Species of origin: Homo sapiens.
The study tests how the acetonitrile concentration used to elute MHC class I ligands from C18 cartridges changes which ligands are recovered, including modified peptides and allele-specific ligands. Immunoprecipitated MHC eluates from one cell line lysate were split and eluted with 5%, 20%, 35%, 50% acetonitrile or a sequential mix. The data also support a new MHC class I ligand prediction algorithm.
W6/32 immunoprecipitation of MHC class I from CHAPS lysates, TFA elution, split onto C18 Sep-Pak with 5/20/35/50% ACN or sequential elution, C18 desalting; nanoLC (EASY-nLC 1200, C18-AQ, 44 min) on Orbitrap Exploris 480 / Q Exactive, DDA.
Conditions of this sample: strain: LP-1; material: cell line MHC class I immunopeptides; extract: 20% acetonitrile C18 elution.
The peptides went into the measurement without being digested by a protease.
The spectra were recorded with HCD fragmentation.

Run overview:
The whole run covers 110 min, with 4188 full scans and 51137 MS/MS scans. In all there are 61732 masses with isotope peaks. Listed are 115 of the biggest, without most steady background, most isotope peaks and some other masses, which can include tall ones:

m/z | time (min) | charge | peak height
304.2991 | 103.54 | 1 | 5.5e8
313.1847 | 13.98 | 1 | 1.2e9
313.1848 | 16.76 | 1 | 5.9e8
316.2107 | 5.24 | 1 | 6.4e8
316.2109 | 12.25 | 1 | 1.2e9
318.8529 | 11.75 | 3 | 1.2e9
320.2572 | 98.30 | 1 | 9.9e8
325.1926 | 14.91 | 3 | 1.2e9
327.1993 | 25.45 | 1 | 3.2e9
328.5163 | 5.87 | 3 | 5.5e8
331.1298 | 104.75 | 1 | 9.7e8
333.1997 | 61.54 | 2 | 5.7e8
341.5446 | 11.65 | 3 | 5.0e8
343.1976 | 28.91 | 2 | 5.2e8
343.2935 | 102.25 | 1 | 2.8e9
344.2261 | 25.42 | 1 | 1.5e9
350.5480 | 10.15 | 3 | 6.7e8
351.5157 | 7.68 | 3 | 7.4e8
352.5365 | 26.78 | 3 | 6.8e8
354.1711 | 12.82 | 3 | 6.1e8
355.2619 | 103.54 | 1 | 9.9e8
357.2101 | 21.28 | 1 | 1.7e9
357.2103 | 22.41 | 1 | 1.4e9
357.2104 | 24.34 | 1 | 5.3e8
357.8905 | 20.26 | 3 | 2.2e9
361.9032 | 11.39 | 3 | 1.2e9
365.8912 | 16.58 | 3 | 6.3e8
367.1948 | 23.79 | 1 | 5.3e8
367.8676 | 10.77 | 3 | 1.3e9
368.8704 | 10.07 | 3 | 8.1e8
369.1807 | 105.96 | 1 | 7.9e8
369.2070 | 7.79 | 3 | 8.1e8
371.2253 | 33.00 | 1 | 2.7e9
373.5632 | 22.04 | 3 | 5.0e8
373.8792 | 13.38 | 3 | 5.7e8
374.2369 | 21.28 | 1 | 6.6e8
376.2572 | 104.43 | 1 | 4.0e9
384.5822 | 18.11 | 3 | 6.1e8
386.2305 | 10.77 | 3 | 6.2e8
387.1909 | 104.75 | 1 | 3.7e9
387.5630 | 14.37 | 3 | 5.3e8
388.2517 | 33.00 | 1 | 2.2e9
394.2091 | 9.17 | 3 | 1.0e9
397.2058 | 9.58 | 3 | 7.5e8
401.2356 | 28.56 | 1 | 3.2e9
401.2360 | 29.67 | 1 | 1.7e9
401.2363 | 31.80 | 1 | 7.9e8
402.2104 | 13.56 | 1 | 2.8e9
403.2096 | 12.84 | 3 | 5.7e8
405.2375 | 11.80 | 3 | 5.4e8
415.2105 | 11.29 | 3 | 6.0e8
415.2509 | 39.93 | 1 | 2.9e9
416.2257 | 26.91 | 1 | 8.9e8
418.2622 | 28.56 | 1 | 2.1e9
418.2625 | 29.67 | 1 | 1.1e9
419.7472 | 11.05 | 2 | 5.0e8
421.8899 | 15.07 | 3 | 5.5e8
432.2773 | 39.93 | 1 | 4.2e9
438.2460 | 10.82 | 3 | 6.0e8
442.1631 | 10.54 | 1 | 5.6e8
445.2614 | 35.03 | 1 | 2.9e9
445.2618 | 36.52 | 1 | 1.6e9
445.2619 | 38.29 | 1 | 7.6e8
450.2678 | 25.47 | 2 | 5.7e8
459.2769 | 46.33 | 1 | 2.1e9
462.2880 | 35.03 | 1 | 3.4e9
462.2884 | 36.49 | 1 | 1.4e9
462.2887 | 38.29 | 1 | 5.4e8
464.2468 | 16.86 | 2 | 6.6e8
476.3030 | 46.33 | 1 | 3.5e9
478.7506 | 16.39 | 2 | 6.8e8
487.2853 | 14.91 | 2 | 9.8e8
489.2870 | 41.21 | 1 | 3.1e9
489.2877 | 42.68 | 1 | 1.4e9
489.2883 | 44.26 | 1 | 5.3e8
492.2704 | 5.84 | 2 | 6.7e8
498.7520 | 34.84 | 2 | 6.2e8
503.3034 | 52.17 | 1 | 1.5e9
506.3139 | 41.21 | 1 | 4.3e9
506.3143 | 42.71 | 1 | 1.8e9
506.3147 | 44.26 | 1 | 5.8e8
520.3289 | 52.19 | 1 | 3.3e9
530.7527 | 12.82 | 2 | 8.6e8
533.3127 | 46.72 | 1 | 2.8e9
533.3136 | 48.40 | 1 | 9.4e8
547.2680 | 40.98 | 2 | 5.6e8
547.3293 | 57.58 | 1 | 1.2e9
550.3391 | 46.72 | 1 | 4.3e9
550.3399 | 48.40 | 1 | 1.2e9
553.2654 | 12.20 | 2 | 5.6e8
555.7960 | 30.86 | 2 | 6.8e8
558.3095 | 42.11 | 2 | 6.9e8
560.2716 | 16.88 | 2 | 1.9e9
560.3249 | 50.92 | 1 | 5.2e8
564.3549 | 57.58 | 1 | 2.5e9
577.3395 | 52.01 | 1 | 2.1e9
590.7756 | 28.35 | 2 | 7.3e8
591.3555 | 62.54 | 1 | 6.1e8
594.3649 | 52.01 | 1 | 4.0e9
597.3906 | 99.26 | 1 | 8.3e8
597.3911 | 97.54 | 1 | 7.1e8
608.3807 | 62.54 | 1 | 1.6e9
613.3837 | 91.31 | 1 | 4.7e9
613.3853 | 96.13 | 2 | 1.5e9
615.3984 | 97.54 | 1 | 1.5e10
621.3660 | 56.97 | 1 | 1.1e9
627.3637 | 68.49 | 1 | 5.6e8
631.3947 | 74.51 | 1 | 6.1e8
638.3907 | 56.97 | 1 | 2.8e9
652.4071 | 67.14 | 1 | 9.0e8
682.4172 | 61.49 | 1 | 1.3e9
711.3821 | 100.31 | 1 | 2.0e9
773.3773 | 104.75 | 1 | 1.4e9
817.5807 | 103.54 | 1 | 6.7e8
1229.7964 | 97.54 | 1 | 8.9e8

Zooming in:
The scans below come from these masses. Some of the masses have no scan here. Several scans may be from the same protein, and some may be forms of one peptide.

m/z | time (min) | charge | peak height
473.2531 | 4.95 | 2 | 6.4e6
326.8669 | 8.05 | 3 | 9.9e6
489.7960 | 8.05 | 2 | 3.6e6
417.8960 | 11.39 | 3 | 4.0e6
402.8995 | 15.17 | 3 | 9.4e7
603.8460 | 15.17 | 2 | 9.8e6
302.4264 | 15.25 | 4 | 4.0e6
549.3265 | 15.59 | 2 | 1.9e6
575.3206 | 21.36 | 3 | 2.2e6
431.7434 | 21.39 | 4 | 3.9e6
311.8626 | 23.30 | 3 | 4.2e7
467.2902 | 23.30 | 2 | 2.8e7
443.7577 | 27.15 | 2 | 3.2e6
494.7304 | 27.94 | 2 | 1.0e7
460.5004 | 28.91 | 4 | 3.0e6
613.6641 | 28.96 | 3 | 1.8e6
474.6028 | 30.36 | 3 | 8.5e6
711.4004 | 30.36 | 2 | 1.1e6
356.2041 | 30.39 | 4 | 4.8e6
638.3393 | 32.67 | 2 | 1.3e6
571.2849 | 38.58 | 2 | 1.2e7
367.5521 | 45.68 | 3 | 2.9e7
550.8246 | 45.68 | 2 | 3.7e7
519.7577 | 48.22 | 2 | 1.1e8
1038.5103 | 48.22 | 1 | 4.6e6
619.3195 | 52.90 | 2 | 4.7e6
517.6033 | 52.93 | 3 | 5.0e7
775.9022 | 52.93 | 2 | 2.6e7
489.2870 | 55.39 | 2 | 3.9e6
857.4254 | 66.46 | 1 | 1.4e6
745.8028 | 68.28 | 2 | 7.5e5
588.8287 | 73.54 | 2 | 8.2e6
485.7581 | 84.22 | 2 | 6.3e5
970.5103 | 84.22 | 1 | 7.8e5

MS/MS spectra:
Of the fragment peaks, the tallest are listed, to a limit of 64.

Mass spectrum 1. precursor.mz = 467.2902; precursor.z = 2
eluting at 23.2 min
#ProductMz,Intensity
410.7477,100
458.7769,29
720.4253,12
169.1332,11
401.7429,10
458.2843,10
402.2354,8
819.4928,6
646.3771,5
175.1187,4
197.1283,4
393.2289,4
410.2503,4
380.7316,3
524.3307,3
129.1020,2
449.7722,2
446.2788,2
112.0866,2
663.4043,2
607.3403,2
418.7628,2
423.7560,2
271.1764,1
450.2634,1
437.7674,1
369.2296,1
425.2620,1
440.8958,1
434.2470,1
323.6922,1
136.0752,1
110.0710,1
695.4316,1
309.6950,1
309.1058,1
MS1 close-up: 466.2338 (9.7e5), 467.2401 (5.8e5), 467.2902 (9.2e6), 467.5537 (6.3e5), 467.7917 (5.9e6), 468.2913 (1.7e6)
Putative peptide: PVGRVHRL, probability 99%
Protein: Histone H2A type 1-B/E (H2AC4, P04908) (or a close relative)
Fragment assignments: 110.0710 H immonium; 112.0866 R-NH3 immonium; 169.1332 a2; 197.1283 b2; 271.1764 y2-NH3; 323.6922 b6 2+; 369.2296 y6 2+; 401.7429 b7 2+; 410.2503 b4; 418.7628 y7 2+; 425.2620 y3; 458.2843 parent-H2O 2+; 458.7769 parent-NH3 2+; 524.3307 y4; 646.3771 b6; 663.4043 y5-NH3; 720.4253 y6-NH3; 819.4928 y7-NH3

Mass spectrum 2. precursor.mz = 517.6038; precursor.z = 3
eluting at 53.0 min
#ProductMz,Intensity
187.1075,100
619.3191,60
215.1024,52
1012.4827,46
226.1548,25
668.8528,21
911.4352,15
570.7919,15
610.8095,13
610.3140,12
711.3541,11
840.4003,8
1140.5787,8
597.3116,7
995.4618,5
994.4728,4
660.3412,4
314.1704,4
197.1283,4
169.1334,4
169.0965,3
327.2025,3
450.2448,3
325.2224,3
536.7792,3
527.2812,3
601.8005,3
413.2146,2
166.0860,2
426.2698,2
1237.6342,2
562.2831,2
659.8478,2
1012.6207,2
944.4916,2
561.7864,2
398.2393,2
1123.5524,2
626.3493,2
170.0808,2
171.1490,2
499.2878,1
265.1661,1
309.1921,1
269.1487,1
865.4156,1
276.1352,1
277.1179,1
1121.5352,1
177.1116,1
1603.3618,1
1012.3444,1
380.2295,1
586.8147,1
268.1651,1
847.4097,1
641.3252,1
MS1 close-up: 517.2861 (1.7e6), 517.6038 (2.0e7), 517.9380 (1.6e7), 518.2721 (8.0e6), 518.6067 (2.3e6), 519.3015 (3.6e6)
Putative peptide: DVVPKTAENFRQF, probability 99%
Protein: Peptidyl-prolyl cis-trans isomerase H (PPIH, O43447)
Fragment assignments: 166.0860 y1; 169.1334 internal-VP-CO; 187.1075 a2; 197.1283 internal-VP; 215.1024 b2; 226.1548 internal-PK; 276.1352 y2-H2O; 277.1179 y2-NH3; 309.1921 internal-PKT-H2O; 314.1704 b3; 325.2224 internal-VPK; 327.2025 internal-PKT; 398.2393 internal-PKTA; 413.2146 y10 3+; 426.2698 internal-VPKT; 450.2448 y3; 527.2812 internal-PKTAE; 561.7864 y9-H2O 2+; 562.2831 y9-NH3 2+; 570.7919 y9 2+; 597.3116 y4; 610.3140 y10-H2O 2+; 610.8095 y10-NH3 2+; 619.3191 y10 2+; 641.3252 internal-PKTAEN; 659.8478 y11-H2O 2+; 660.3412 y11-NH3 2+; 668.8528 y11 2+; 711.3541 y5; 840.4003 y6; 911.4352 y7; 994.4728 y8-H2O; 995.4618 y8-NH3; 1012.4827 y8; 1123.5524 y9-NH3; 1140.5787 y9; 1237.6342 y10

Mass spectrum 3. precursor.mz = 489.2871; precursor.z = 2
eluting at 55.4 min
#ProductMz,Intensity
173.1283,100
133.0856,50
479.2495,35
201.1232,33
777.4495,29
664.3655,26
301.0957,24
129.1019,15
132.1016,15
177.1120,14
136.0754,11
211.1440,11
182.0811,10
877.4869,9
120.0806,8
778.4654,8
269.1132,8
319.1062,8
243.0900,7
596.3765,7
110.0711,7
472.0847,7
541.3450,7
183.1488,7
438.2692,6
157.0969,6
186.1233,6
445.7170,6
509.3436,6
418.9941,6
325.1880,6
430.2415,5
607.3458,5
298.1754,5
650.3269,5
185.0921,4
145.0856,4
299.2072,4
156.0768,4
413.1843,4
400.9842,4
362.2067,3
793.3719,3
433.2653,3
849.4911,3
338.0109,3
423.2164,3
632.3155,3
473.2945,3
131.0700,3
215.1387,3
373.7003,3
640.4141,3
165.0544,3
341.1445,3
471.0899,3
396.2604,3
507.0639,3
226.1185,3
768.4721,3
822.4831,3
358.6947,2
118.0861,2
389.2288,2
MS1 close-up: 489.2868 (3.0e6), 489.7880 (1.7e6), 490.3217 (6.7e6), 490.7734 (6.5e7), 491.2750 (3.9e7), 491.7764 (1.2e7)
Putative peptide: SLLGKPLSY, probability 99%
Protein: Potassium voltage-gated channel subfamily KQT member 5 (KCNQ5, Q9NR82)
Fragment assignments: 136.0754 Y immonium; 173.1283 a2; 182.0811 y1; 183.1488 internal-PL-CO; 186.1233 internal-GK; 201.1232 b2; 211.1440 internal-PL; 269.1132 y2; 298.1754 internal-PLS; 299.2072 internal-LGK; 389.2288 y7 2+; 396.2604 internal-LGKP; 479.2495 y4; 596.3765 b6; 607.3458 y5; 664.3655 y6; 777.4495 y7

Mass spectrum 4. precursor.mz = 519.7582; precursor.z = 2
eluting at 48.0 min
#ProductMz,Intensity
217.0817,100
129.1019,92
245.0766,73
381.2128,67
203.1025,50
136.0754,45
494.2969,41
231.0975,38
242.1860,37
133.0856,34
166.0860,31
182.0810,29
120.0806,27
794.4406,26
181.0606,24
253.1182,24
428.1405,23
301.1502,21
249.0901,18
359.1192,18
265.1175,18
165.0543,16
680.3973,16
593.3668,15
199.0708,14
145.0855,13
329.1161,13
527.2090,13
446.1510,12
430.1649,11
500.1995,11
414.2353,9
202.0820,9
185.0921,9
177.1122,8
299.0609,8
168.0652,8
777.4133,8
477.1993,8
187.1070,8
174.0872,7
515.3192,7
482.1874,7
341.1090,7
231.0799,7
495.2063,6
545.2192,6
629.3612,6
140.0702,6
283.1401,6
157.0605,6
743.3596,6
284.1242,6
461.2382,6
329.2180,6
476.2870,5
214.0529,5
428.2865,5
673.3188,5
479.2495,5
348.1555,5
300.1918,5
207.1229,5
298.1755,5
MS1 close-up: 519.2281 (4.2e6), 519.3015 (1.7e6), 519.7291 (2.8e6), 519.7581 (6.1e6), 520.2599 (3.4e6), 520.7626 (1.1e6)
Putative peptide: DENSVIKSF, probability 99%
Protein: Nucleolar protein 11 (NOL11, Q9H8H0)
Fragment assignments: 120.0806 F immonium; 166.0860 y1; 174.0872 internal-NS-CO; 187.1070 internal-SV; 202.0820 internal-NS; 217.0817 a2; 242.1860 internal-IK; 245.0766 b2; 253.1182 y2; 283.1401 internal-NSV-H2O; 300.1918 internal-SVI; 301.1502 internal-NSV; 329.2180 internal-IKS; 341.1090 b3-H2O; 359.1192 b3; 381.2128 y3; 414.2353 internal-NSVI; 428.1405 b4-H2O; 428.2865 internal-SVIK; 446.1510 b4; 476.2870 y4-H2O; 494.2969 y4; 527.2090 b5-H2O; 545.2192 b5; 593.3668 y5; 680.3973 y6; 777.4133 y7-NH3; 794.4406 y7

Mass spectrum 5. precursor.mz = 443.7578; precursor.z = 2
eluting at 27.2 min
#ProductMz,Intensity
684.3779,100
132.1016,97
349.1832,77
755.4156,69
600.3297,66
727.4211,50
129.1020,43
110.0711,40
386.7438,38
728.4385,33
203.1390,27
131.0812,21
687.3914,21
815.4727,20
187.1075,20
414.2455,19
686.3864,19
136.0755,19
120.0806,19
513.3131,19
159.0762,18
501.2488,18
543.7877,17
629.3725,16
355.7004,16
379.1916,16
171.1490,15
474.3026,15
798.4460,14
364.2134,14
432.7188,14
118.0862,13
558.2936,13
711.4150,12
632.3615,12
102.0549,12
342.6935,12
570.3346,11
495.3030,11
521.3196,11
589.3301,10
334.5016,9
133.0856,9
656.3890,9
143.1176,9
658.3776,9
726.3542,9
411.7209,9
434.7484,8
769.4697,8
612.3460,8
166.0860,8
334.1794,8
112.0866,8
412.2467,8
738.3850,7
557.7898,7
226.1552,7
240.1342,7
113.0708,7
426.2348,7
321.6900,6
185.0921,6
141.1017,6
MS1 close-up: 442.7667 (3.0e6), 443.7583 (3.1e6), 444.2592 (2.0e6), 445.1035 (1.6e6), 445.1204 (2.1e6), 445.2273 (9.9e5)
Putative peptide: ASVRVGNAL, probability 99%
Protein: Multidrug and toxin extrusion protein 1 (SLC47A1, Q96FL8)
Fragment assignments: 112.0866 R-NH3 immonium; 131.0812 a2; 132.1016 y1; 159.0762 b2; 187.1075 internal-SV; 203.1390 y2; 240.1342 b3-H2O; 334.1794 b7-NH3 2+; 342.6935 b7 2+; 414.2455 b4; 434.7484 parent-H2O 2+; 495.3030 b5-H2O; 513.3131 b5; 570.3346 b6; 612.3460 y6-NH3; 629.3725 y6; 684.3779 b7; 711.4150 y7-NH3; 727.4211 a8; 728.4385 y7; 738.3850 b8-NH3; 755.4156 b8; 798.4460 y8-NH3; 815.4727 y8

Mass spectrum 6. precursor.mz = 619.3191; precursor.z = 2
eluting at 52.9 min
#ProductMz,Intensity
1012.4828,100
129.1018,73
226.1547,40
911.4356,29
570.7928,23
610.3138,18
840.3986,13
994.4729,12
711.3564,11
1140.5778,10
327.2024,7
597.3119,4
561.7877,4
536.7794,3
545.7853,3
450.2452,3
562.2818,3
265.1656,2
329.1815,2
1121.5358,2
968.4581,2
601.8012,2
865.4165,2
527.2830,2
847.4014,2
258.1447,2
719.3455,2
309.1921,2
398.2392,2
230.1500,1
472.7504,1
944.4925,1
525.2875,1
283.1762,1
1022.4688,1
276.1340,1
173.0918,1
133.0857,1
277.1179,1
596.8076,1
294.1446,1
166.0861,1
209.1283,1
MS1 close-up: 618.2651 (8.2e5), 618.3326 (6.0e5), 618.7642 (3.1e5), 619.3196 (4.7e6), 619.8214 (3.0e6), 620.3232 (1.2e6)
Against scan 2, this peptide measures about 313.17 Da lighter. The peaks in common include that scan's y3, y4, y5, y6, y7, y8, y9 and y9 2+.
Putative peptide: PKTAENFRQF, probability 99%
Protein: Peptidyl-prolyl cis-trans isomerase H (PPIH, O43447)
Fragment assignments: 166.0861 y1; 173.0918 internal-TA; 209.1283 b2-NH3; 226.1547 b2; 230.1500 internal-KT; 276.1340 y2-H2O; 277.1179 y2-NH3; 294.1446 y2; 309.1921 b3-H2O; 327.2024 b3; 398.2392 b4; 450.2452 y3; 472.7504 b8 2+; 527.2830 b5; 536.7794 b9 2+; 561.7877 y9-H2O 2+; 562.2818 y9-NH3 2+; 570.7928 y9 2+; 597.3119 y4; 610.3138 parent-H2O 2+; 711.3564 y5; 840.3986 y6; 911.4356 y7; 944.4925 b8; 994.4729 y8-H2O; 1012.4828 y8; 1140.5778 y9

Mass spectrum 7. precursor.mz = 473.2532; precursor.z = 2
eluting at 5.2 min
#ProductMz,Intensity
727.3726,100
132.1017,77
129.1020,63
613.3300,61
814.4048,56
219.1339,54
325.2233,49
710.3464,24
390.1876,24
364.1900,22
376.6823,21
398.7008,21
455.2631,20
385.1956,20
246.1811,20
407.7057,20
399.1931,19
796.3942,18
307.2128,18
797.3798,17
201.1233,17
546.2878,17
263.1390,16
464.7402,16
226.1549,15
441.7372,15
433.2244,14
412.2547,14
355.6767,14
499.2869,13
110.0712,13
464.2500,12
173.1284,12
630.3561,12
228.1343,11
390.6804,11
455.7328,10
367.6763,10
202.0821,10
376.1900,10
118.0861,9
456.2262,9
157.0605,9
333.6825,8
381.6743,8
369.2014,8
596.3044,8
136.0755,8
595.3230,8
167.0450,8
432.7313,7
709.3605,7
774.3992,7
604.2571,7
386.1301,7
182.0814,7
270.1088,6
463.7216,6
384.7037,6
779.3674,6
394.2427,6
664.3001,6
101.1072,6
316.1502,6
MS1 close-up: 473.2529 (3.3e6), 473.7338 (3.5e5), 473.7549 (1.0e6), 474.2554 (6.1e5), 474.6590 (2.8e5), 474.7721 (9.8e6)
Putative peptide: KPVSSNNSL, probability 99%
Protein: Germinal-center associated nuclear protein (MCM3AP, O60318)
Fragment assignments: 101.1072 a1; 132.1017 y1; 201.1233 y2-H2O; 202.0821 internal-SN; 219.1339 y2; 226.1549 b2; 307.2128 b3-H2O; 316.1502 y3-NH3; 325.2233 b3; 355.6767 b7-NH3 2+; 364.1900 b7 2+; 394.2427 b4-H2O; 398.7008 b8-H2O 2+; 399.1931 b8-NH3 2+; 407.7057 b8 2+; 412.2547 b4; 464.2500 parent-H2O 2+; 464.7402 parent-NH3 2+; 499.2869 b5; 595.3230 b6-H2O; 596.3044 b6-NH3; 604.2571 y6-NH3; 613.3300 b6; 709.3605 b7-H2O; 710.3464 b7-NH3; 727.3726 b7; 796.3942 b8-H2O; 797.3798 b8-NH3; 814.4048 b8

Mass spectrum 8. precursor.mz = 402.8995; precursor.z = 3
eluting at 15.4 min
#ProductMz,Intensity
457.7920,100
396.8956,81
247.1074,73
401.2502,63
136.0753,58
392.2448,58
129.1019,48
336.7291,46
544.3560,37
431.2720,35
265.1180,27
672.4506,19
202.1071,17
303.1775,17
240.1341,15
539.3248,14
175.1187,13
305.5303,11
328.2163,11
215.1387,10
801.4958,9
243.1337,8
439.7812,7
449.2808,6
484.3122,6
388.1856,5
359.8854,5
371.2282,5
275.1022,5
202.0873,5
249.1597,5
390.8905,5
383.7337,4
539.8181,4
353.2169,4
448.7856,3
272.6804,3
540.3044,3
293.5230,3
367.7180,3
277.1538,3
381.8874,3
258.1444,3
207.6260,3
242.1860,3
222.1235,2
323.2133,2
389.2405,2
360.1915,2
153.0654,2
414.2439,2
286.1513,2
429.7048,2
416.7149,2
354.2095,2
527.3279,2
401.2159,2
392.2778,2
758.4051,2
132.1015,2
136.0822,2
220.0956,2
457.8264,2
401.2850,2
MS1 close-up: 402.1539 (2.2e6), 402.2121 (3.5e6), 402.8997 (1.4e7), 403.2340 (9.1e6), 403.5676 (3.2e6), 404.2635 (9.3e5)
Putative peptide: EYLEKIKQR, probability 99%
Protein: Histone deacetylase 1 (HDAC1, Q13547)
Fragment assignments: 136.0753 Y immonium; 175.1187 y1; 207.6260 y3-NH3 2+; 215.1387 internal-LE-CO; 240.1341 internal-EK-H2O; 242.1860 internal-KI; 243.1337 internal-LE; 249.1597 internal-YL-CO; 258.1444 internal-EK; 265.1180 a2; 272.6804 y4 2+; 275.1022 b2-H2O; 277.1538 internal-YL; 286.1513 y2-NH3; 303.1775 y2; 305.5303 y7 3+; 328.2163 y5-NH3 2+; 336.7291 y5 2+; 353.2169 internal-LEK-H2O; 359.8854 y8 3+; 371.2282 internal-LEK; 388.1856 b3-H2O; 392.2448 y6-H2O 2+; 396.8956 parent-H2O 3+; 401.2502 y6 2+; 414.2439 y3-NH3; 431.2720 y3; 448.7856 y7-H2O 2+; 449.2808 y7-NH3 2+; 457.7920 y7 2+; 484.3122 internal-LEKI; 527.3279 y4-NH3; 539.3248 y8 2+; 544.3560 y4; 672.4506 y5; 758.4051 b6-H2O; 801.4958 y6

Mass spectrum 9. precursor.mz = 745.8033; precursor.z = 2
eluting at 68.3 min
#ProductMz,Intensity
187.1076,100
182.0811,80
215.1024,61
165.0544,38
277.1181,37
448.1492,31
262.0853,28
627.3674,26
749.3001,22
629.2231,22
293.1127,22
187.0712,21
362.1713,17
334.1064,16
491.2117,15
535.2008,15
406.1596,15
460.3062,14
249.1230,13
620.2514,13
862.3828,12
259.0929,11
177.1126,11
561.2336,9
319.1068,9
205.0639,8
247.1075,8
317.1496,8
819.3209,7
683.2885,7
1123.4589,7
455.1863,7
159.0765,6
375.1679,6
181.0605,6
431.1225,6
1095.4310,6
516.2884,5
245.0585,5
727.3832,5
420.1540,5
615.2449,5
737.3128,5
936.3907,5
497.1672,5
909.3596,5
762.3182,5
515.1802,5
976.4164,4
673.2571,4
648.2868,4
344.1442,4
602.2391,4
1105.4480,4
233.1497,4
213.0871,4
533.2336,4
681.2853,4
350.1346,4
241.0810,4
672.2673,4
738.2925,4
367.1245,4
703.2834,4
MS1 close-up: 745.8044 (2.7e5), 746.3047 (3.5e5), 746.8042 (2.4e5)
Putative peptide: DVFEEEINM[Oxidation]GEY, probability 99%
Protein: DENN domain-containing protein 1A (DENND1A, Q8TEH3)
Fragment assignments: 159.0765 internal-GE-CO; 182.0811 y1; 187.0712 internal-GE; 187.1076 a2; 205.0639 internal-M[Oxidation]G; 215.1024 b2; 241.0810 internal-EE-H2O; 249.1230 internal-FE-CO; 259.0929 internal-EE; 262.0853 internal-NM[Oxidation]; 277.1181 internal-FE; 293.1127 y2-H2O; 319.1068 internal-NM[Oxidation]G; 334.1064 internal-M[Oxidation]GE; 350.1346 y3-H2O; 362.1713 b3; 375.1679 internal-INM[Oxidation]; 406.1596 internal-FEE; 448.1492 internal-NM[Oxidation]GE; 491.2117 b4; 497.1672 y4-H2O; 515.1802 y4; 535.2008 internal-FEEE; 602.2391 b5-H2O; 620.2514 b5; 629.2231 y5; 749.3001 b6; 862.3828 b7; 936.3907 y8-CH4SO; 976.4164 b8; 1105.4480 b9-H2O; 1123.4589 b9

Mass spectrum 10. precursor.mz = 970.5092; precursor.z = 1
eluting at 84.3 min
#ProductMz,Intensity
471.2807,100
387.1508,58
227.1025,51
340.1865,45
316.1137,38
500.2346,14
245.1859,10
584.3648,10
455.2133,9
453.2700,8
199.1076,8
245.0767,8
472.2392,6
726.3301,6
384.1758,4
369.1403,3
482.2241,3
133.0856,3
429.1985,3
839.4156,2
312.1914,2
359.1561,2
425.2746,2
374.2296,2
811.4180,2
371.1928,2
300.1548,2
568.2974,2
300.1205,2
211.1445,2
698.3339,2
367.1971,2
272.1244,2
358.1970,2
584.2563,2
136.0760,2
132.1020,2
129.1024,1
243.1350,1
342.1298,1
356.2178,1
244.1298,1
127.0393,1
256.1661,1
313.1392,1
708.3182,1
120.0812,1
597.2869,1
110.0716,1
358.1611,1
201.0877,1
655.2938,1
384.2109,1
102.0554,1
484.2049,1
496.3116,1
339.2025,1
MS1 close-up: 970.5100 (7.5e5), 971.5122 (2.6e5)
Putative peptide: DEAALPELL, probability 99%
Protein: Reticulophagy regulator 3 (RETREG3, Q86VR2)
Fragment assignments: 102.0554 E immonium; 132.1020 y1; 199.1076 internal-PE-CO; 201.0877 internal-EA; 211.1445 internal-LP; 227.1025 internal-PE; 243.1350 internal-EL; 245.0767 b2; 245.1859 y2; 256.1661 internal-AAL; 272.1244 internal-EAA; 316.1137 b3; 340.1865 internal-LPE; 356.2178 y3-H2O; 359.1561 a4; 369.1403 b4-H2O; 374.2296 y3; 387.1508 b4; 453.2700 y4-H2O; 471.2807 y4; 472.2392 a5; 482.2241 b5-H2O; 500.2346 b5; 584.3648 y5; 597.2869 b6; 698.3339 a7; 708.3182 b7-H2O; 726.3301 b7; 811.4180 a8; 839.4156 b8

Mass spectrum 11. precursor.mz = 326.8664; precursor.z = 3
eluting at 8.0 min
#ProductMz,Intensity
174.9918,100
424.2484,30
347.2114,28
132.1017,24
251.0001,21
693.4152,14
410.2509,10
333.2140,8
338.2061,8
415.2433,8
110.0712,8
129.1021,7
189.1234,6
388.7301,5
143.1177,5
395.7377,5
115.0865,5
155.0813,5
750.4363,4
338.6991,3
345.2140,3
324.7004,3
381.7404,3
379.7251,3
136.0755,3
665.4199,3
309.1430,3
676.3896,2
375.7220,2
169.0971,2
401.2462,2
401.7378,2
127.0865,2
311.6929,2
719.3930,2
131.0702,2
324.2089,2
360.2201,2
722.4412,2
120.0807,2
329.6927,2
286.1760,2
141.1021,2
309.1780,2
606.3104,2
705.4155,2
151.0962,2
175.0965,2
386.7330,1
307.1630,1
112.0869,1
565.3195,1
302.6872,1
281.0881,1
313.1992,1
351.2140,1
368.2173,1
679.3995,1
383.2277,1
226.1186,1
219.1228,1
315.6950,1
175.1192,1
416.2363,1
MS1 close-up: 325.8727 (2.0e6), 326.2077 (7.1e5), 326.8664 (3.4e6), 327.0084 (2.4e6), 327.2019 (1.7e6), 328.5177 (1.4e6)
Putative peptide: KLRHSAPGL, probability 99%
Protein: Peptidyl-prolyl cis-trans isomerase H (PPIH, O43447)
Fragment assignments: 110.0712 H immonium; 112.0869 R-NH3 immonium; 132.1017 y1; 189.1234 y2; 226.1186 internal-APG; 286.1760 y3; 302.6872 b5-H2O 2+; 311.6929 b5 2+; 338.2061 b6-H2O 2+; 338.6991 b6-NH3 2+; 347.2114 b6 2+; 386.7330 b7-H2O 2+; 395.7377 b7 2+; 415.2433 b8-H2O 2+; 424.2484 b8 2+; 665.4199 a6; 676.3896 b6-NH3; 693.4152 b6; 719.3930 y7-H2O

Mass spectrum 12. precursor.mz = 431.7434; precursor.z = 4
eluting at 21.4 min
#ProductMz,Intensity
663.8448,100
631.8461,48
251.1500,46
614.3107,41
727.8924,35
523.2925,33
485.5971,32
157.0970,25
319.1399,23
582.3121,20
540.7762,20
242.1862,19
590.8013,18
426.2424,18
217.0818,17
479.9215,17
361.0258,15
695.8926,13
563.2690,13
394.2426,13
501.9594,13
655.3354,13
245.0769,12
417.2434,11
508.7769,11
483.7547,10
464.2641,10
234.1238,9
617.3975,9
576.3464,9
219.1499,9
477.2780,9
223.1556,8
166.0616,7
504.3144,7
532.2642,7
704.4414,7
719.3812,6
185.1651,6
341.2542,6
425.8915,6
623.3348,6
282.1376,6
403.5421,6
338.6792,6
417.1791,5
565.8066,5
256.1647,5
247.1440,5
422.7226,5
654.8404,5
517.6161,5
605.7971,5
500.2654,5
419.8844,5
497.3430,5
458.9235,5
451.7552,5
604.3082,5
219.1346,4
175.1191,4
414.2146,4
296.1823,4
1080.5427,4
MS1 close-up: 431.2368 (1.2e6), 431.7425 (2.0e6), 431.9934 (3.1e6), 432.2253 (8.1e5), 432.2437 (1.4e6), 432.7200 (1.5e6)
Putative peptide: GVIKVFNDM[Oxidation]KVRKSS, probability 99%
Protein: Cofilin-1 (CFL1, P23528)
Fragment assignments: 157.0970 b2; 219.1499 internal-VF-CO; 242.1862 a3; 247.1440 internal-VF; 341.2542 internal-VIK; 394.2426 y7-CH4SO 2+; 426.2424 y7 2+; 451.7552 y8-CH4SO 2+; 477.2780 y4; 483.7547 y8 2+; 485.5971 y12 3+; 497.3430 b5; 508.7769 y9-CH4SO 2+; 523.2925 y13 3+; 532.2642 y9-NH3 2+; 540.7762 y9 2+; 565.8066 b10-H2O 2+; 576.3464 y5; 582.3121 y10-CH4SO 2+; 605.7971 y10-NH3 2+; 614.3107 y10 2+; 631.8461 y11-CH4SO 2+; 654.8404 y11-H2O 2+; 655.3354 y11-NH3 2+; 663.8448 y11 2+; 695.8926 y12-CH4SO 2+; 704.4414 y6; 719.3812 y12-NH3 2+; 727.8924 y12 2+; 1080.5427 y9

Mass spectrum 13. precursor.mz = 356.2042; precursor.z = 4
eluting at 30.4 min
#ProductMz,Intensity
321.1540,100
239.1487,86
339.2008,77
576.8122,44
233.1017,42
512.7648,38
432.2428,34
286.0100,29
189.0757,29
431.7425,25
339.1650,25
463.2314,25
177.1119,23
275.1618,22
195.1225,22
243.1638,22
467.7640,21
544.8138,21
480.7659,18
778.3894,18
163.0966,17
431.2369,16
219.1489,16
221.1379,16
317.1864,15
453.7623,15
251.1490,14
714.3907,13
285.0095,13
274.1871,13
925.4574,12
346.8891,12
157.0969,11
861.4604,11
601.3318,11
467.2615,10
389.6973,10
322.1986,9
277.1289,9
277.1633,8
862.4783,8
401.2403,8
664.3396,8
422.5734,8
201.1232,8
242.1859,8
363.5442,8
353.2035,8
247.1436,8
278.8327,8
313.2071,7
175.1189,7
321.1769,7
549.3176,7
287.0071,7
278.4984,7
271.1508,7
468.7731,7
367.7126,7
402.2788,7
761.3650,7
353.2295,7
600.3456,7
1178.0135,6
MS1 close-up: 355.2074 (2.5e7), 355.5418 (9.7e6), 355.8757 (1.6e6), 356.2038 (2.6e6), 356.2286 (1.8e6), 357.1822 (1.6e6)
Relative to scan 12, the neutral mass is about 302.16 Da lighter. Recurring here: that scan's b2. Shifted by that mass, divided by the ion's charge: scan 12's y4 to 175.1189 (y1 here), y5 to 274.1871 (y2 here), y6 to 402.2788 (y3 here), y7 2+ to 275.1618 (y4 2+ here), y9 to 778.3894 (y6 here).
Putative peptide: GVIKVFNDM[Oxidation]KVR, probability 99%
Protein: Cofilin-1 (CFL1, P23528)
Fragment assignments: 157.0969 b2; 175.1189 y1; 242.1859 a3; 243.1638 y4-CH4SO 2+; 274.1871 y2; 275.1618 y4 2+; 389.6973 y6 2+; 402.2788 y3; 422.5734 y10 3+; 463.2314 y7 2+; 480.7659 y8-CH4SO 2+; 512.7648 y8 2+; 544.8138 y9-CH4SO 2+; 549.3176 y4; 576.8122 y9 2+; 600.3456 y5-CH4SO; 664.3396 y5; 714.3907 y6-CH4SO; 761.3650 y6-NH3; 778.3894 y6; 861.4604 y7-CH4SO; 925.4574 y7

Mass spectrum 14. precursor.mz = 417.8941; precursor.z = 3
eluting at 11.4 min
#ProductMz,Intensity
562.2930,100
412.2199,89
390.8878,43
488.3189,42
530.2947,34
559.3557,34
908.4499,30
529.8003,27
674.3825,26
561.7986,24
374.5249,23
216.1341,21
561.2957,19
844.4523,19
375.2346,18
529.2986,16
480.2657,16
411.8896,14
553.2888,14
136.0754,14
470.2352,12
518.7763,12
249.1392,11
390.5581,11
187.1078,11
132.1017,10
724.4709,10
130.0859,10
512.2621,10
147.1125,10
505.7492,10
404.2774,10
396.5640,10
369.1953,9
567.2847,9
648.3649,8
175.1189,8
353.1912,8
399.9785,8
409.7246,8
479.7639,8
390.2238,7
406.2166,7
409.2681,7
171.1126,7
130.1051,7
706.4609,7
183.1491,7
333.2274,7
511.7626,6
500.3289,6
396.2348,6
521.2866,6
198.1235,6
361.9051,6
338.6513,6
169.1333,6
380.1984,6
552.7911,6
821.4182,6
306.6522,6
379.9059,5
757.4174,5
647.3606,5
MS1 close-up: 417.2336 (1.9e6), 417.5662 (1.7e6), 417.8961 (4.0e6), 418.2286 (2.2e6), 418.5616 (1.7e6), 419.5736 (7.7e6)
Putative peptide: KSKSM[Oxidation]DAIRSL, probability 99%
Protein: ATP-dependent RNA helicase DDX50 (DDX50, Q9BQ39)
Fragment assignments: 132.1017 y1; 198.1235 b2-H2O; 216.1341 b2; 338.6513 b6-NH3 2+; 375.2346 y3; 396.5640 parent-CH4SO 3+; 411.8896 parent-H2O 3+; 412.2199 parent-NH3 3+; 488.3189 y4; 518.7763 y9 2+; 530.2947 y10-CH4SO 2+; 553.2888 y10-H2O 2+; 559.3557 y5; 562.2930 y10 2+; 674.3825 y6; 757.4174 y7-CH4SO; 821.4182 y7; 844.4523 y8-CH4SO; 908.4499 y8

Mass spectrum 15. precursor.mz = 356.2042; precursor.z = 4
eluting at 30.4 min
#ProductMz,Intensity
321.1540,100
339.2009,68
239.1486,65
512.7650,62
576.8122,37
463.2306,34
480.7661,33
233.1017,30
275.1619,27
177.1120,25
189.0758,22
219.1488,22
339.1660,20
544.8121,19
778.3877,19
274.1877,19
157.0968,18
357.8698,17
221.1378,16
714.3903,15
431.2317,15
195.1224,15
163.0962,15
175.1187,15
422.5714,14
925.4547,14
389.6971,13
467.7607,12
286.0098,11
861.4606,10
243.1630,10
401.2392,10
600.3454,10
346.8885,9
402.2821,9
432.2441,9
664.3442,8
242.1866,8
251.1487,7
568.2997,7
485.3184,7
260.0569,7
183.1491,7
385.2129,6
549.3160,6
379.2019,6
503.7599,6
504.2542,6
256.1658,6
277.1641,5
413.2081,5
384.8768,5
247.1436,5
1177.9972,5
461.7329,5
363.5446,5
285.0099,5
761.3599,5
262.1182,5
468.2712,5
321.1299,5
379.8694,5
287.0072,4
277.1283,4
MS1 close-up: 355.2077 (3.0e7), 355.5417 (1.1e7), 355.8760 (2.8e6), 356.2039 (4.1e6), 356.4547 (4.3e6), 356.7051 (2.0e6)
Same precursor as scan 13 and at about the same time. Recurring here: scan 13's y5, y6, y6 2+, y7, y7 2+, y8 2+, y9 2+ and y10 3+.
Putative peptide: GVIKVFNDM[Oxidation]KVR, probability 99%
Protein: Cofilin-1 (CFL1, P23528)
Fragment assignments: 157.0968 b2; 175.1187 y1; 242.1866 a3; 243.1630 y4-CH4SO 2+; 274.1877 y2; 275.1619 y4 2+; 384.8768 y9 3+; 385.2129 y9 3+ M+1; 389.6971 y6 2+; 402.2821 y3; 422.5714 y10 3+; 431.2317 y7-CH4SO 2+; 463.2306 y7 2+; 480.7661 y8-CH4SO 2+; 485.3184 y4-CH4SO; 503.7599 y8-H2O 2+; 504.2542 y8-NH3 2+; 512.7650 y8 2+; 544.8121 y9-CH4SO 2+; 549.3160 y4; 568.2997 y9-NH3 2+; 576.8122 y9 2+; 600.3454 y5-CH4SO; 664.3442 y5; 714.3903 y6-CH4SO; 761.3599 y6-NH3; 778.3877 y6; 861.4606 y7-CH4SO; 925.4547 y7

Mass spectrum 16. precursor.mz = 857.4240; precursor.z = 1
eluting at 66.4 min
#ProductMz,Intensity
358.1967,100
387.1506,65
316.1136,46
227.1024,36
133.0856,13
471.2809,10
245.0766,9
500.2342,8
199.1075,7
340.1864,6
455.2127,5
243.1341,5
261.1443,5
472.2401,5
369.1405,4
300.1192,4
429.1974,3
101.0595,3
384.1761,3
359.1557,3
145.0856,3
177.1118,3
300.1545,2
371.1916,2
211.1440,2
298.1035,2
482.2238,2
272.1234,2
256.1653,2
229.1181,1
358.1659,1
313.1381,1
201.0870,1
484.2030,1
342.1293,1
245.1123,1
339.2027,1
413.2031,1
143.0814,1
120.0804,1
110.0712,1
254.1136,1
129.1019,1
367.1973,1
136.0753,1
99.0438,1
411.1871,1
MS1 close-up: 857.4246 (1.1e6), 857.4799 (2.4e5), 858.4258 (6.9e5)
Against scan 10, the neutral mass is about 113.09 Da lighter. The peaks in common include scan 10's b2, b3, b4 and b5. Shifted by that mass: scan 10's y3 to 261.1443 (y2 here), y4 to 358.1967 (y3 here), y5 to 471.2809 (y4 here).
Putative peptide: DEAALPEL, probability 99%
Protein: Reticulophagy regulator 3 (RETREG3, Q86VR2)
Fragment assignments: 143.0814 internal-AA; 199.1075 internal-PE-CO; 201.0870 internal-EA; 211.1440 internal-LP; 227.1024 internal-PE; 243.1341 y2-H2O; 245.0766 b2; 254.1136 internal-EAA-H2O; 256.1653 internal-AAL; 261.1443 y2; 272.1234 internal-EAA; 316.1136 b3; 340.1864 y3-H2O; 358.1967 y3; 359.1557 a4; 369.1405 b4-H2O; 387.1506 b4; 471.2809 y4; 472.2401 a5; 482.2238 b5-H2O; 500.2342 b5

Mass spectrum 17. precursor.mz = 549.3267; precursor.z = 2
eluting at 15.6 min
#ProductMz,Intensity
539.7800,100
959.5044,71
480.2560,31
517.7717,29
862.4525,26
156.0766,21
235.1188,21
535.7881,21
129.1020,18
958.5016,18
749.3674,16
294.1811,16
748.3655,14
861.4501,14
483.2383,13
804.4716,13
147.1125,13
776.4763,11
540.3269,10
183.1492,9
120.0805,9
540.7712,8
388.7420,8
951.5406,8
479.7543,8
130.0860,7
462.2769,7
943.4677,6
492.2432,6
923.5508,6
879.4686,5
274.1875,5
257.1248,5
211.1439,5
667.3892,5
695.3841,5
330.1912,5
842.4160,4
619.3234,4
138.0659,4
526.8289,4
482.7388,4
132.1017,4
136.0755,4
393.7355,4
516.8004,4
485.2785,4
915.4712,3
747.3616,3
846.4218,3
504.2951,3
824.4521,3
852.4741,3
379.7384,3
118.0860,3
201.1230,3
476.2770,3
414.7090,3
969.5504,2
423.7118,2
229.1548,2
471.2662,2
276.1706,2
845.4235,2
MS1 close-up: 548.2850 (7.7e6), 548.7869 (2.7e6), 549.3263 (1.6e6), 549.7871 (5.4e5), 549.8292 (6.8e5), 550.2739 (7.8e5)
Putative peptide: RVKYGTVFK, probability 75%
Protein: Paired amphipathic helix protein Sin3a (SIN3A, Q96ST3), if the peptide is right
Fragment assignments: 120.0805 F immonium; 129.1020 y1-H2O; 130.0860 y1-NH3; 136.0755 Y immonium; 147.1125 y1; 276.1706 y2-H2O; 294.1811 y2; 393.7355 b7-H2O 2+; 476.2770 b8 2+; 540.3269 parent-H2O 2+; 776.4763 a7; 804.4716 b7; 923.5508 a8; 951.5406 b8

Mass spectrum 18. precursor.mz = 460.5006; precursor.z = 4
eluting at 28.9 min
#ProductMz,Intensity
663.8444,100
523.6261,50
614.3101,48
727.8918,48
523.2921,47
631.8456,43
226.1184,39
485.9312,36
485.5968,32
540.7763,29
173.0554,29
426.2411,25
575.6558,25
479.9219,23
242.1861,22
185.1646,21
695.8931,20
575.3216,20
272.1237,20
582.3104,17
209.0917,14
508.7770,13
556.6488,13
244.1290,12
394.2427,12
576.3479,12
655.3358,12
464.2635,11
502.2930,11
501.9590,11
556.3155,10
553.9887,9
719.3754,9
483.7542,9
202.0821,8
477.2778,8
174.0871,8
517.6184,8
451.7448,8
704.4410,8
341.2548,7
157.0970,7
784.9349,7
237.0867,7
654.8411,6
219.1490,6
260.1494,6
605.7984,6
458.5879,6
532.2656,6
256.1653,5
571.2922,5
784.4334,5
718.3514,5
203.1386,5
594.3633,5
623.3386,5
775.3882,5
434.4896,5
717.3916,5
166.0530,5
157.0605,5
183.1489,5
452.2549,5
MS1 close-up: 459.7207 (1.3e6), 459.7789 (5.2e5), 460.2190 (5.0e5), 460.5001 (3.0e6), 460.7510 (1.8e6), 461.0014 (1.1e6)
Relative to scan 12, the neutral mass is about 115.03 Da heavier. Recurring here: that scan's y7 2+, y8 2+, y9 2+, y10 2+, y11 2+, y12 2+, y12 3+ and y13 3+. Shifted by that mass: scan 12's b2 to 272.1237 (b3 here).
Putative peptide: DGVIKVFNDM[Oxidation]KVRKSS, probability 99%
Protein: Cofilin-1 (CFL1, P23528)
Fragment assignments: 157.0970 internal-GV; 173.0554 b2; 242.1861 internal-IK; 244.1290 a3; 272.1237 b3; 341.2548 internal-VIK; 394.2427 y7-CH4SO 2+; 426.2411 y7 2+; 477.2778 y4; 483.7542 y8 2+; 485.5968 y12 3+; 485.9312 y12 3+ M+1; 508.7770 y9-CH4SO 2+; 523.2921 y13 3+; 523.6261 y13 3+ M+1; 532.2656 y9-NH3 2+; 540.7763 y9 2+; 556.3155 y14 3+; 556.6488 y14 3+ M+1; 575.3216 y15 3+; 575.6558 y15 3+ M+1; 576.3479 y5; 582.3104 y10-CH4SO 2+; 594.3633 b6-H2O; 605.7984 y10-NH3 2+; 614.3101 y10 2+; 631.8456 y11-CH4SO 2+; 654.8411 y11-H2O 2+; 655.3358 y11-NH3 2+; 663.8444 y11 2+; 695.8931 y12-CH4SO 2+; 704.4410 y6; 719.3754 y12-NH3 2+; 727.8918 y12 2+; 784.4334 y13 2+; 784.9349 y13 2+ M+1

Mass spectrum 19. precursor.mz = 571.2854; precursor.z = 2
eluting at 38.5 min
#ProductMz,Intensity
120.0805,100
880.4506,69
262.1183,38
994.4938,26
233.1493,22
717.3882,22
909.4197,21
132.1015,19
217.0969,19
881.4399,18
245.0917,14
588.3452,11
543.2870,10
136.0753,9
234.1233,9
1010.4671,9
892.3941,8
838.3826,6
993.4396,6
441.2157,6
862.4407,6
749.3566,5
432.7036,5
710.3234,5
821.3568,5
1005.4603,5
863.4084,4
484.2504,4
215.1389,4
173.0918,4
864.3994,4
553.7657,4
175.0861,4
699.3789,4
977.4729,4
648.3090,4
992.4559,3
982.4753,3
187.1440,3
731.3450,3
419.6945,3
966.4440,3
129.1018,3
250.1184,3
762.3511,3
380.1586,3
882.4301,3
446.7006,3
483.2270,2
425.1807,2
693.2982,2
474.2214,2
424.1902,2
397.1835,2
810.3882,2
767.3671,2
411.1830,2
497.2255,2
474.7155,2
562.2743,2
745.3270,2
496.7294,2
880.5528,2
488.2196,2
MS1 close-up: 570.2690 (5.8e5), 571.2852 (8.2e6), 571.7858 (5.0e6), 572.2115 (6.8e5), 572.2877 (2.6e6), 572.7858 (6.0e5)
Putative peptide: FNYERQATL, probability 99%
Protein: Mast/stem cell growth factor receptor Kit (KIT, P10721)
Fragment assignments: 120.0805 F immonium; 132.1015 y1; 136.0753 Y immonium; 173.0918 internal-AT; 215.1389 y2-H2O; 233.1493 y2; 234.1233 a2; 245.0917 b2-NH3; 262.1183 b2; 397.1835 a3; 411.1830 b6-NH3 2+; 419.6945 b6 2+; 425.1807 b3; 446.7006 b7-NH3 2+; 496.7294 b8-H2O 2+; 497.2255 b8-NH3 2+; 562.2743 parent-H2O 2+; 588.3452 y5; 693.2982 b5-NH3; 699.3789 y6-H2O; 710.3234 b5; 717.3882 y6; 810.3882 a6; 821.3568 b6-NH3; 838.3826 b6; 862.4407 y7-H2O; 880.4506 y7; 892.3941 b7-NH3; 909.4197 b7; 977.4729 y8-NH3; 982.4753 a8; 992.4559 b8-H2O; 993.4396 b8-NH3; 994.4938 y8; 1010.4671 b8

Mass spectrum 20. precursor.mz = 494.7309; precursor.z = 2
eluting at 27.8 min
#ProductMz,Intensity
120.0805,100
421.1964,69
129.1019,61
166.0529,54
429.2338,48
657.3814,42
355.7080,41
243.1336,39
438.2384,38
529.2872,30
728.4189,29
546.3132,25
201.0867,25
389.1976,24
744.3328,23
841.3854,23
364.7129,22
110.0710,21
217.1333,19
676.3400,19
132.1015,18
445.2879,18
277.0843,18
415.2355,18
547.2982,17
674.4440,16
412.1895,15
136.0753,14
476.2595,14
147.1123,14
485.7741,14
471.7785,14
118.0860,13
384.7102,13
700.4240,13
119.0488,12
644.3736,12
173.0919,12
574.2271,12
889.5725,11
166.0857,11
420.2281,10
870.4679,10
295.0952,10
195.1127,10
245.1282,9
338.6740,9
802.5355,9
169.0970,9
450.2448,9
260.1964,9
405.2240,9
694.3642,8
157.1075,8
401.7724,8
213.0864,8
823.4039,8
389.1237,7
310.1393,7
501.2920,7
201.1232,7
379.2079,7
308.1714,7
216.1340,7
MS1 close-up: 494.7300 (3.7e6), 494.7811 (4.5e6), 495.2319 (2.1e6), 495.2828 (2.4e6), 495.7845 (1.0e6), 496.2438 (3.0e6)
Putative peptide: FPAVHAAEM[Oxidation], probability 99%
Protein: Tetratricopeptide repeat protein 33 (TTC33, Q6PID6)
Fragment assignments: 110.0710 H immonium; 120.0805 F immonium; 166.0529 y1; 217.1333 a2; 245.1282 b2; 277.0843 y2-H2O; 295.0952 y2; 308.1714 internal-AVH; 379.2079 internal-AVHA; 389.1976 y8-CH4SO 2+; 405.2240 internal-PAVH; 412.1895 y8-H2O 2+; 415.2355 b4; 421.1964 y8 2+; 476.2595 internal-PAVHA; 547.2982 internal-PAVHAA; 574.2271 y5; 694.3642 b7; 744.3328 y7; 823.4039 b8; 841.3854 y8

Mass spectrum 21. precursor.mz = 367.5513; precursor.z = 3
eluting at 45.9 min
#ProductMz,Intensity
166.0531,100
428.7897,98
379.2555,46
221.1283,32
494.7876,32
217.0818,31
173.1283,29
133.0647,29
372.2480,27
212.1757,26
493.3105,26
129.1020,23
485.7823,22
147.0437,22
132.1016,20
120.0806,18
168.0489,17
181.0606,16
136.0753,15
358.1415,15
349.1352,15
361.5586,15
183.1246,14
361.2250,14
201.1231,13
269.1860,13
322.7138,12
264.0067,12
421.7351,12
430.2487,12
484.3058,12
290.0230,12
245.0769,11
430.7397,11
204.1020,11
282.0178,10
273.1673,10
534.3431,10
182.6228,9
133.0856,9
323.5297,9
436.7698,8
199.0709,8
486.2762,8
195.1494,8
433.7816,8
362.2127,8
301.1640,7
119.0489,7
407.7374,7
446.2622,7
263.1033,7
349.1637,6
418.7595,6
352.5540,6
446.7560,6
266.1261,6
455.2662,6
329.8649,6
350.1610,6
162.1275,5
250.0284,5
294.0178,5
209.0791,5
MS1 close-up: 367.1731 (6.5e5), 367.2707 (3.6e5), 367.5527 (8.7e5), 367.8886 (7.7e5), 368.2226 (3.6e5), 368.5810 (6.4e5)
Putative peptide: DEVLRRVTL, probability 99%
Protein: GEM-interacting protein (GMIP, Q9P107)
Fragment assignments: 132.1016 y1; 217.0818 a2; 245.0769 b2; 322.7138 y5 2+; 379.2555 y6 2+; 428.7897 y7 2+; 484.3058 y8-H2O 2+; 493.3105 y8 2+

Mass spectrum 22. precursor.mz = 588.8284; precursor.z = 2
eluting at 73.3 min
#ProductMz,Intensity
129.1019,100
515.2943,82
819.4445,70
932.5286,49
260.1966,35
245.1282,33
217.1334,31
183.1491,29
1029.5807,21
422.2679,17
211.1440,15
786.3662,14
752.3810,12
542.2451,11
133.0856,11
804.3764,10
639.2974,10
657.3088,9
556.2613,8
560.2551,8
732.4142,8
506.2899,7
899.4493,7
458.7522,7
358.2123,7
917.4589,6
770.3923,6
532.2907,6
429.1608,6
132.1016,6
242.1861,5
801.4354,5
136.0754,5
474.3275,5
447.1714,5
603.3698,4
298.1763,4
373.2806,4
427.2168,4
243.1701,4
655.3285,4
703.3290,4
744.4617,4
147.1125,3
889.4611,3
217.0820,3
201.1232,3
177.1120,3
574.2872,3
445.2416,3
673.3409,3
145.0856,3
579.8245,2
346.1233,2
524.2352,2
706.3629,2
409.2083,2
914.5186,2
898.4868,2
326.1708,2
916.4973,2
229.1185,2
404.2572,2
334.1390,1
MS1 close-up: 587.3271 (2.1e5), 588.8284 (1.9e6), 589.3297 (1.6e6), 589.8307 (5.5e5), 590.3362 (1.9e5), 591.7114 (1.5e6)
Putative peptide: FPISEETIKL, probability 99%
Protein: ATP-dependent RNA helicase DDX50 (DDX50, Q9BQ39) (or a close relative)
Fragment assignments: 132.1016 y1; 183.1491 internal-PI-CO; 201.1232 internal-IS; 211.1440 internal-PI; 217.0820 internal-SE; 217.1334 a2; 242.1861 y2-H2O; 243.1701 y2-NH3; 245.1282 b2; 260.1966 y2; 298.1763 internal-PIS; 346.1233 internal-SEE; 358.2123 b3; 373.2806 y3; 427.2168 internal-PISE; 445.2416 b4; 447.1714 internal-SEET; 474.3275 y4; 506.2899 y9-H2O 2+; 515.2943 y9 2+; 556.2613 internal-PISEE; 574.2872 b5; 579.8245 parent-H2O 2+; 603.3698 y5; 657.3088 internal-PISEET; 703.3290 b6; 732.4142 y6; 786.3662 b7-H2O; 801.4354 y7-H2O; 804.3764 b7; 819.4445 y7; 889.4611 a8; 899.4493 b8-H2O; 914.5186 y8-H2O; 917.4589 b8; 932.5286 y8; 1029.5807 y9

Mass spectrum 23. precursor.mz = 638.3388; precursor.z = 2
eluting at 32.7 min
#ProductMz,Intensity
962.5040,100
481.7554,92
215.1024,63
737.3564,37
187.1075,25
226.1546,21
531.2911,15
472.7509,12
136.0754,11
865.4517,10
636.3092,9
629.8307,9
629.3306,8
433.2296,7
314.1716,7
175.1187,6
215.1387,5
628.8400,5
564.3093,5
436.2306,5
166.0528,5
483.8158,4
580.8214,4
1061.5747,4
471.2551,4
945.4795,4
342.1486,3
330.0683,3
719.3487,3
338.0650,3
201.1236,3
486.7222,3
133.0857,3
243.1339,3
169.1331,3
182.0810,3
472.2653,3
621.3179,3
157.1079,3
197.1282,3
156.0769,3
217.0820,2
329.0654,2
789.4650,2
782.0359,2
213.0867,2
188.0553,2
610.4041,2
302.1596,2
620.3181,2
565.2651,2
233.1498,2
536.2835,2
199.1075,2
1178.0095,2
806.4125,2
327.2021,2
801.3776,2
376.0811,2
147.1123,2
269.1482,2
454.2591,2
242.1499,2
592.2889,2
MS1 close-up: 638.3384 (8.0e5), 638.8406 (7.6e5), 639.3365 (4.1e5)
Compared with scan 2, this peptide measures about 275.13 Da lighter. The peaks in common include that scan's b2 and b3. Moved by the same mass: that scan's y3 to 175.1187 (y1 here), y5 to 436.2306 (y3 here), y7 to 636.3092 (y5 here), y8 to 737.3564 (y6 here), y9 to 865.4517 (y7 here).
Putative peptide: DVVPKTAENFR, probability 99%
Protein: Peptidyl-prolyl cis-trans isomerase H (PPIH, O43447) (or a close relative)
Fragment assignments: 157.1079 y1-H2O; 169.1331 internal-VP-CO; 175.1187 y1; 187.1075 a2; 197.1282 internal-VP; 215.1024 b2; 226.1546 internal-PK; 314.1716 b3; 327.2021 internal-PKT; 433.2296 y7 2+; 436.2306 y3; 472.7509 y8-H2O 2+; 481.7554 y8 2+; 531.2911 y9 2+; 580.8214 y10 2+; 629.3306 parent-H2O 2+; 629.8307 parent-NH3 2+; 636.3092 y5; 719.3487 y6-H2O; 737.3564 y6; 865.4517 y7; 945.4795 y8-NH3; 962.5040 y8; 1061.5747 y9

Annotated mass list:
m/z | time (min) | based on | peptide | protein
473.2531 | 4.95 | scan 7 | KPVSSNNSL | MCM3AP
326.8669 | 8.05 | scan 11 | KLRHSAPGL | PPIH
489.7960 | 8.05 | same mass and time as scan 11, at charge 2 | KLRHSAPGL | PPIH
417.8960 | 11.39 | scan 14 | KSKSM[Oxidation]DAIRSL | DDX50
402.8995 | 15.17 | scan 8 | EYLEKIKQR | HDAC1
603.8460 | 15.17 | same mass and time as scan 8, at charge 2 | EYLEKIKQR | HDAC1
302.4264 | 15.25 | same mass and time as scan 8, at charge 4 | EYLEKIKQR | HDAC1
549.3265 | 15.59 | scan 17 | RVKYGTVFK (uncertain) | SIN3A, if the peptide is right
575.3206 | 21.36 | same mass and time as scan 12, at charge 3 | GVIKVFNDM[Oxidation]KVRKSS | CFL1
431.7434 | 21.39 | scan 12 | GVIKVFNDM[Oxidation]KVRKSS | CFL1
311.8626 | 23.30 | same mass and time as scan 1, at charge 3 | PVGRVHRL | H2AC4 (or a close relative)
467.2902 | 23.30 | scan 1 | PVGRVHRL | H2AC4 (or a close relative)
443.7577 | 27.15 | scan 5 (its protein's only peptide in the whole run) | ASVRVGNAL | SLC47A1 (rests on one peptide)
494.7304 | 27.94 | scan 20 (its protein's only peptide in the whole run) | FPAVHAAEM[Oxidation] | TTC33 (rests on one peptide)
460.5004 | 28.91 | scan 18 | DGVIKVFNDM[Oxidation]KVRKSS | CFL1
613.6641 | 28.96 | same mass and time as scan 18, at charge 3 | DGVIKVFNDM[Oxidation]KVRKSS | CFL1
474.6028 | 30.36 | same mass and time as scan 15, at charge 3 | GVIKVFNDM[Oxidation]KVR | CFL1
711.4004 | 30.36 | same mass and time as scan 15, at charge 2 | GVIKVFNDM[Oxidation]KVR | CFL1
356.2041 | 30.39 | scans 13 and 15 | GVIKVFNDM[Oxidation]KVR | CFL1
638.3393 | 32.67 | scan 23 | DVVPKTAENFR | PPIH (or a close relative)
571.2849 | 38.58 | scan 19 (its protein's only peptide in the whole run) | FNYERQATL | KIT (rests on one peptide)
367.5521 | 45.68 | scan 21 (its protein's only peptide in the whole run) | DEVLRRVTL | GMIP (rests on one peptide)
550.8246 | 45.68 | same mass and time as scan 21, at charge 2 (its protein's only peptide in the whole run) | DEVLRRVTL | GMIP (rests on one peptide)
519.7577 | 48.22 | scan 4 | DENSVIKSF | NOL11
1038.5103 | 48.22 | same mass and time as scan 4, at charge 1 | DENSVIKSF | NOL11
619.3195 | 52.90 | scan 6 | PKTAENFRQF | PPIH
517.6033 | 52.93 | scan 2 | DVVPKTAENFRQF | PPIH
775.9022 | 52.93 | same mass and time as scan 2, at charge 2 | DVVPKTAENFRQF | PPIH
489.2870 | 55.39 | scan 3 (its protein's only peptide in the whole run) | SLLGKPLSY | KCNQ5 (rests on one peptide)
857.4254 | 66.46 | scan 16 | DEAALPEL | RETREG3
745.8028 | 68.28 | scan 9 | DVFEEEINM[Oxidation]GEY | DENND1A
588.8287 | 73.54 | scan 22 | FPISEETIKL | DDX50 (or a close relative)
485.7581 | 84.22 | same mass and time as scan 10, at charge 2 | DEAALPELL | RETREG3
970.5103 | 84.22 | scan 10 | DEAALPELL | RETREG3

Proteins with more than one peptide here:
- Scans 2, 6, 11 and 23: 4 peptides of Peptidyl-prolyl cis-trans isomerase H (PPIH, O43447). These scans cover residues 34-46 and 101-109 of its 177 residues. 1 of the peptides could also come from a close relative.
- Scans 10 and 16: 2 peptides of Reticulophagy regulator 3 (RETREG3, Q86VR2). These scans cover residues 375-383 of its 466 residues.
- Scans 12, 13, 15 and 18: 3 peptides of Cofilin-1 (CFL1, P23528). These scans cover residues 9-24 of its 166 residues.
- Scans 14 and 22: 2 peptides of ATP-dependent RNA helicase DDX50 (DDX50, Q9BQ39). These scans cover residues 142-151 and 524-534 of its 737 residues. 1 of the peptides could also come from a close relative.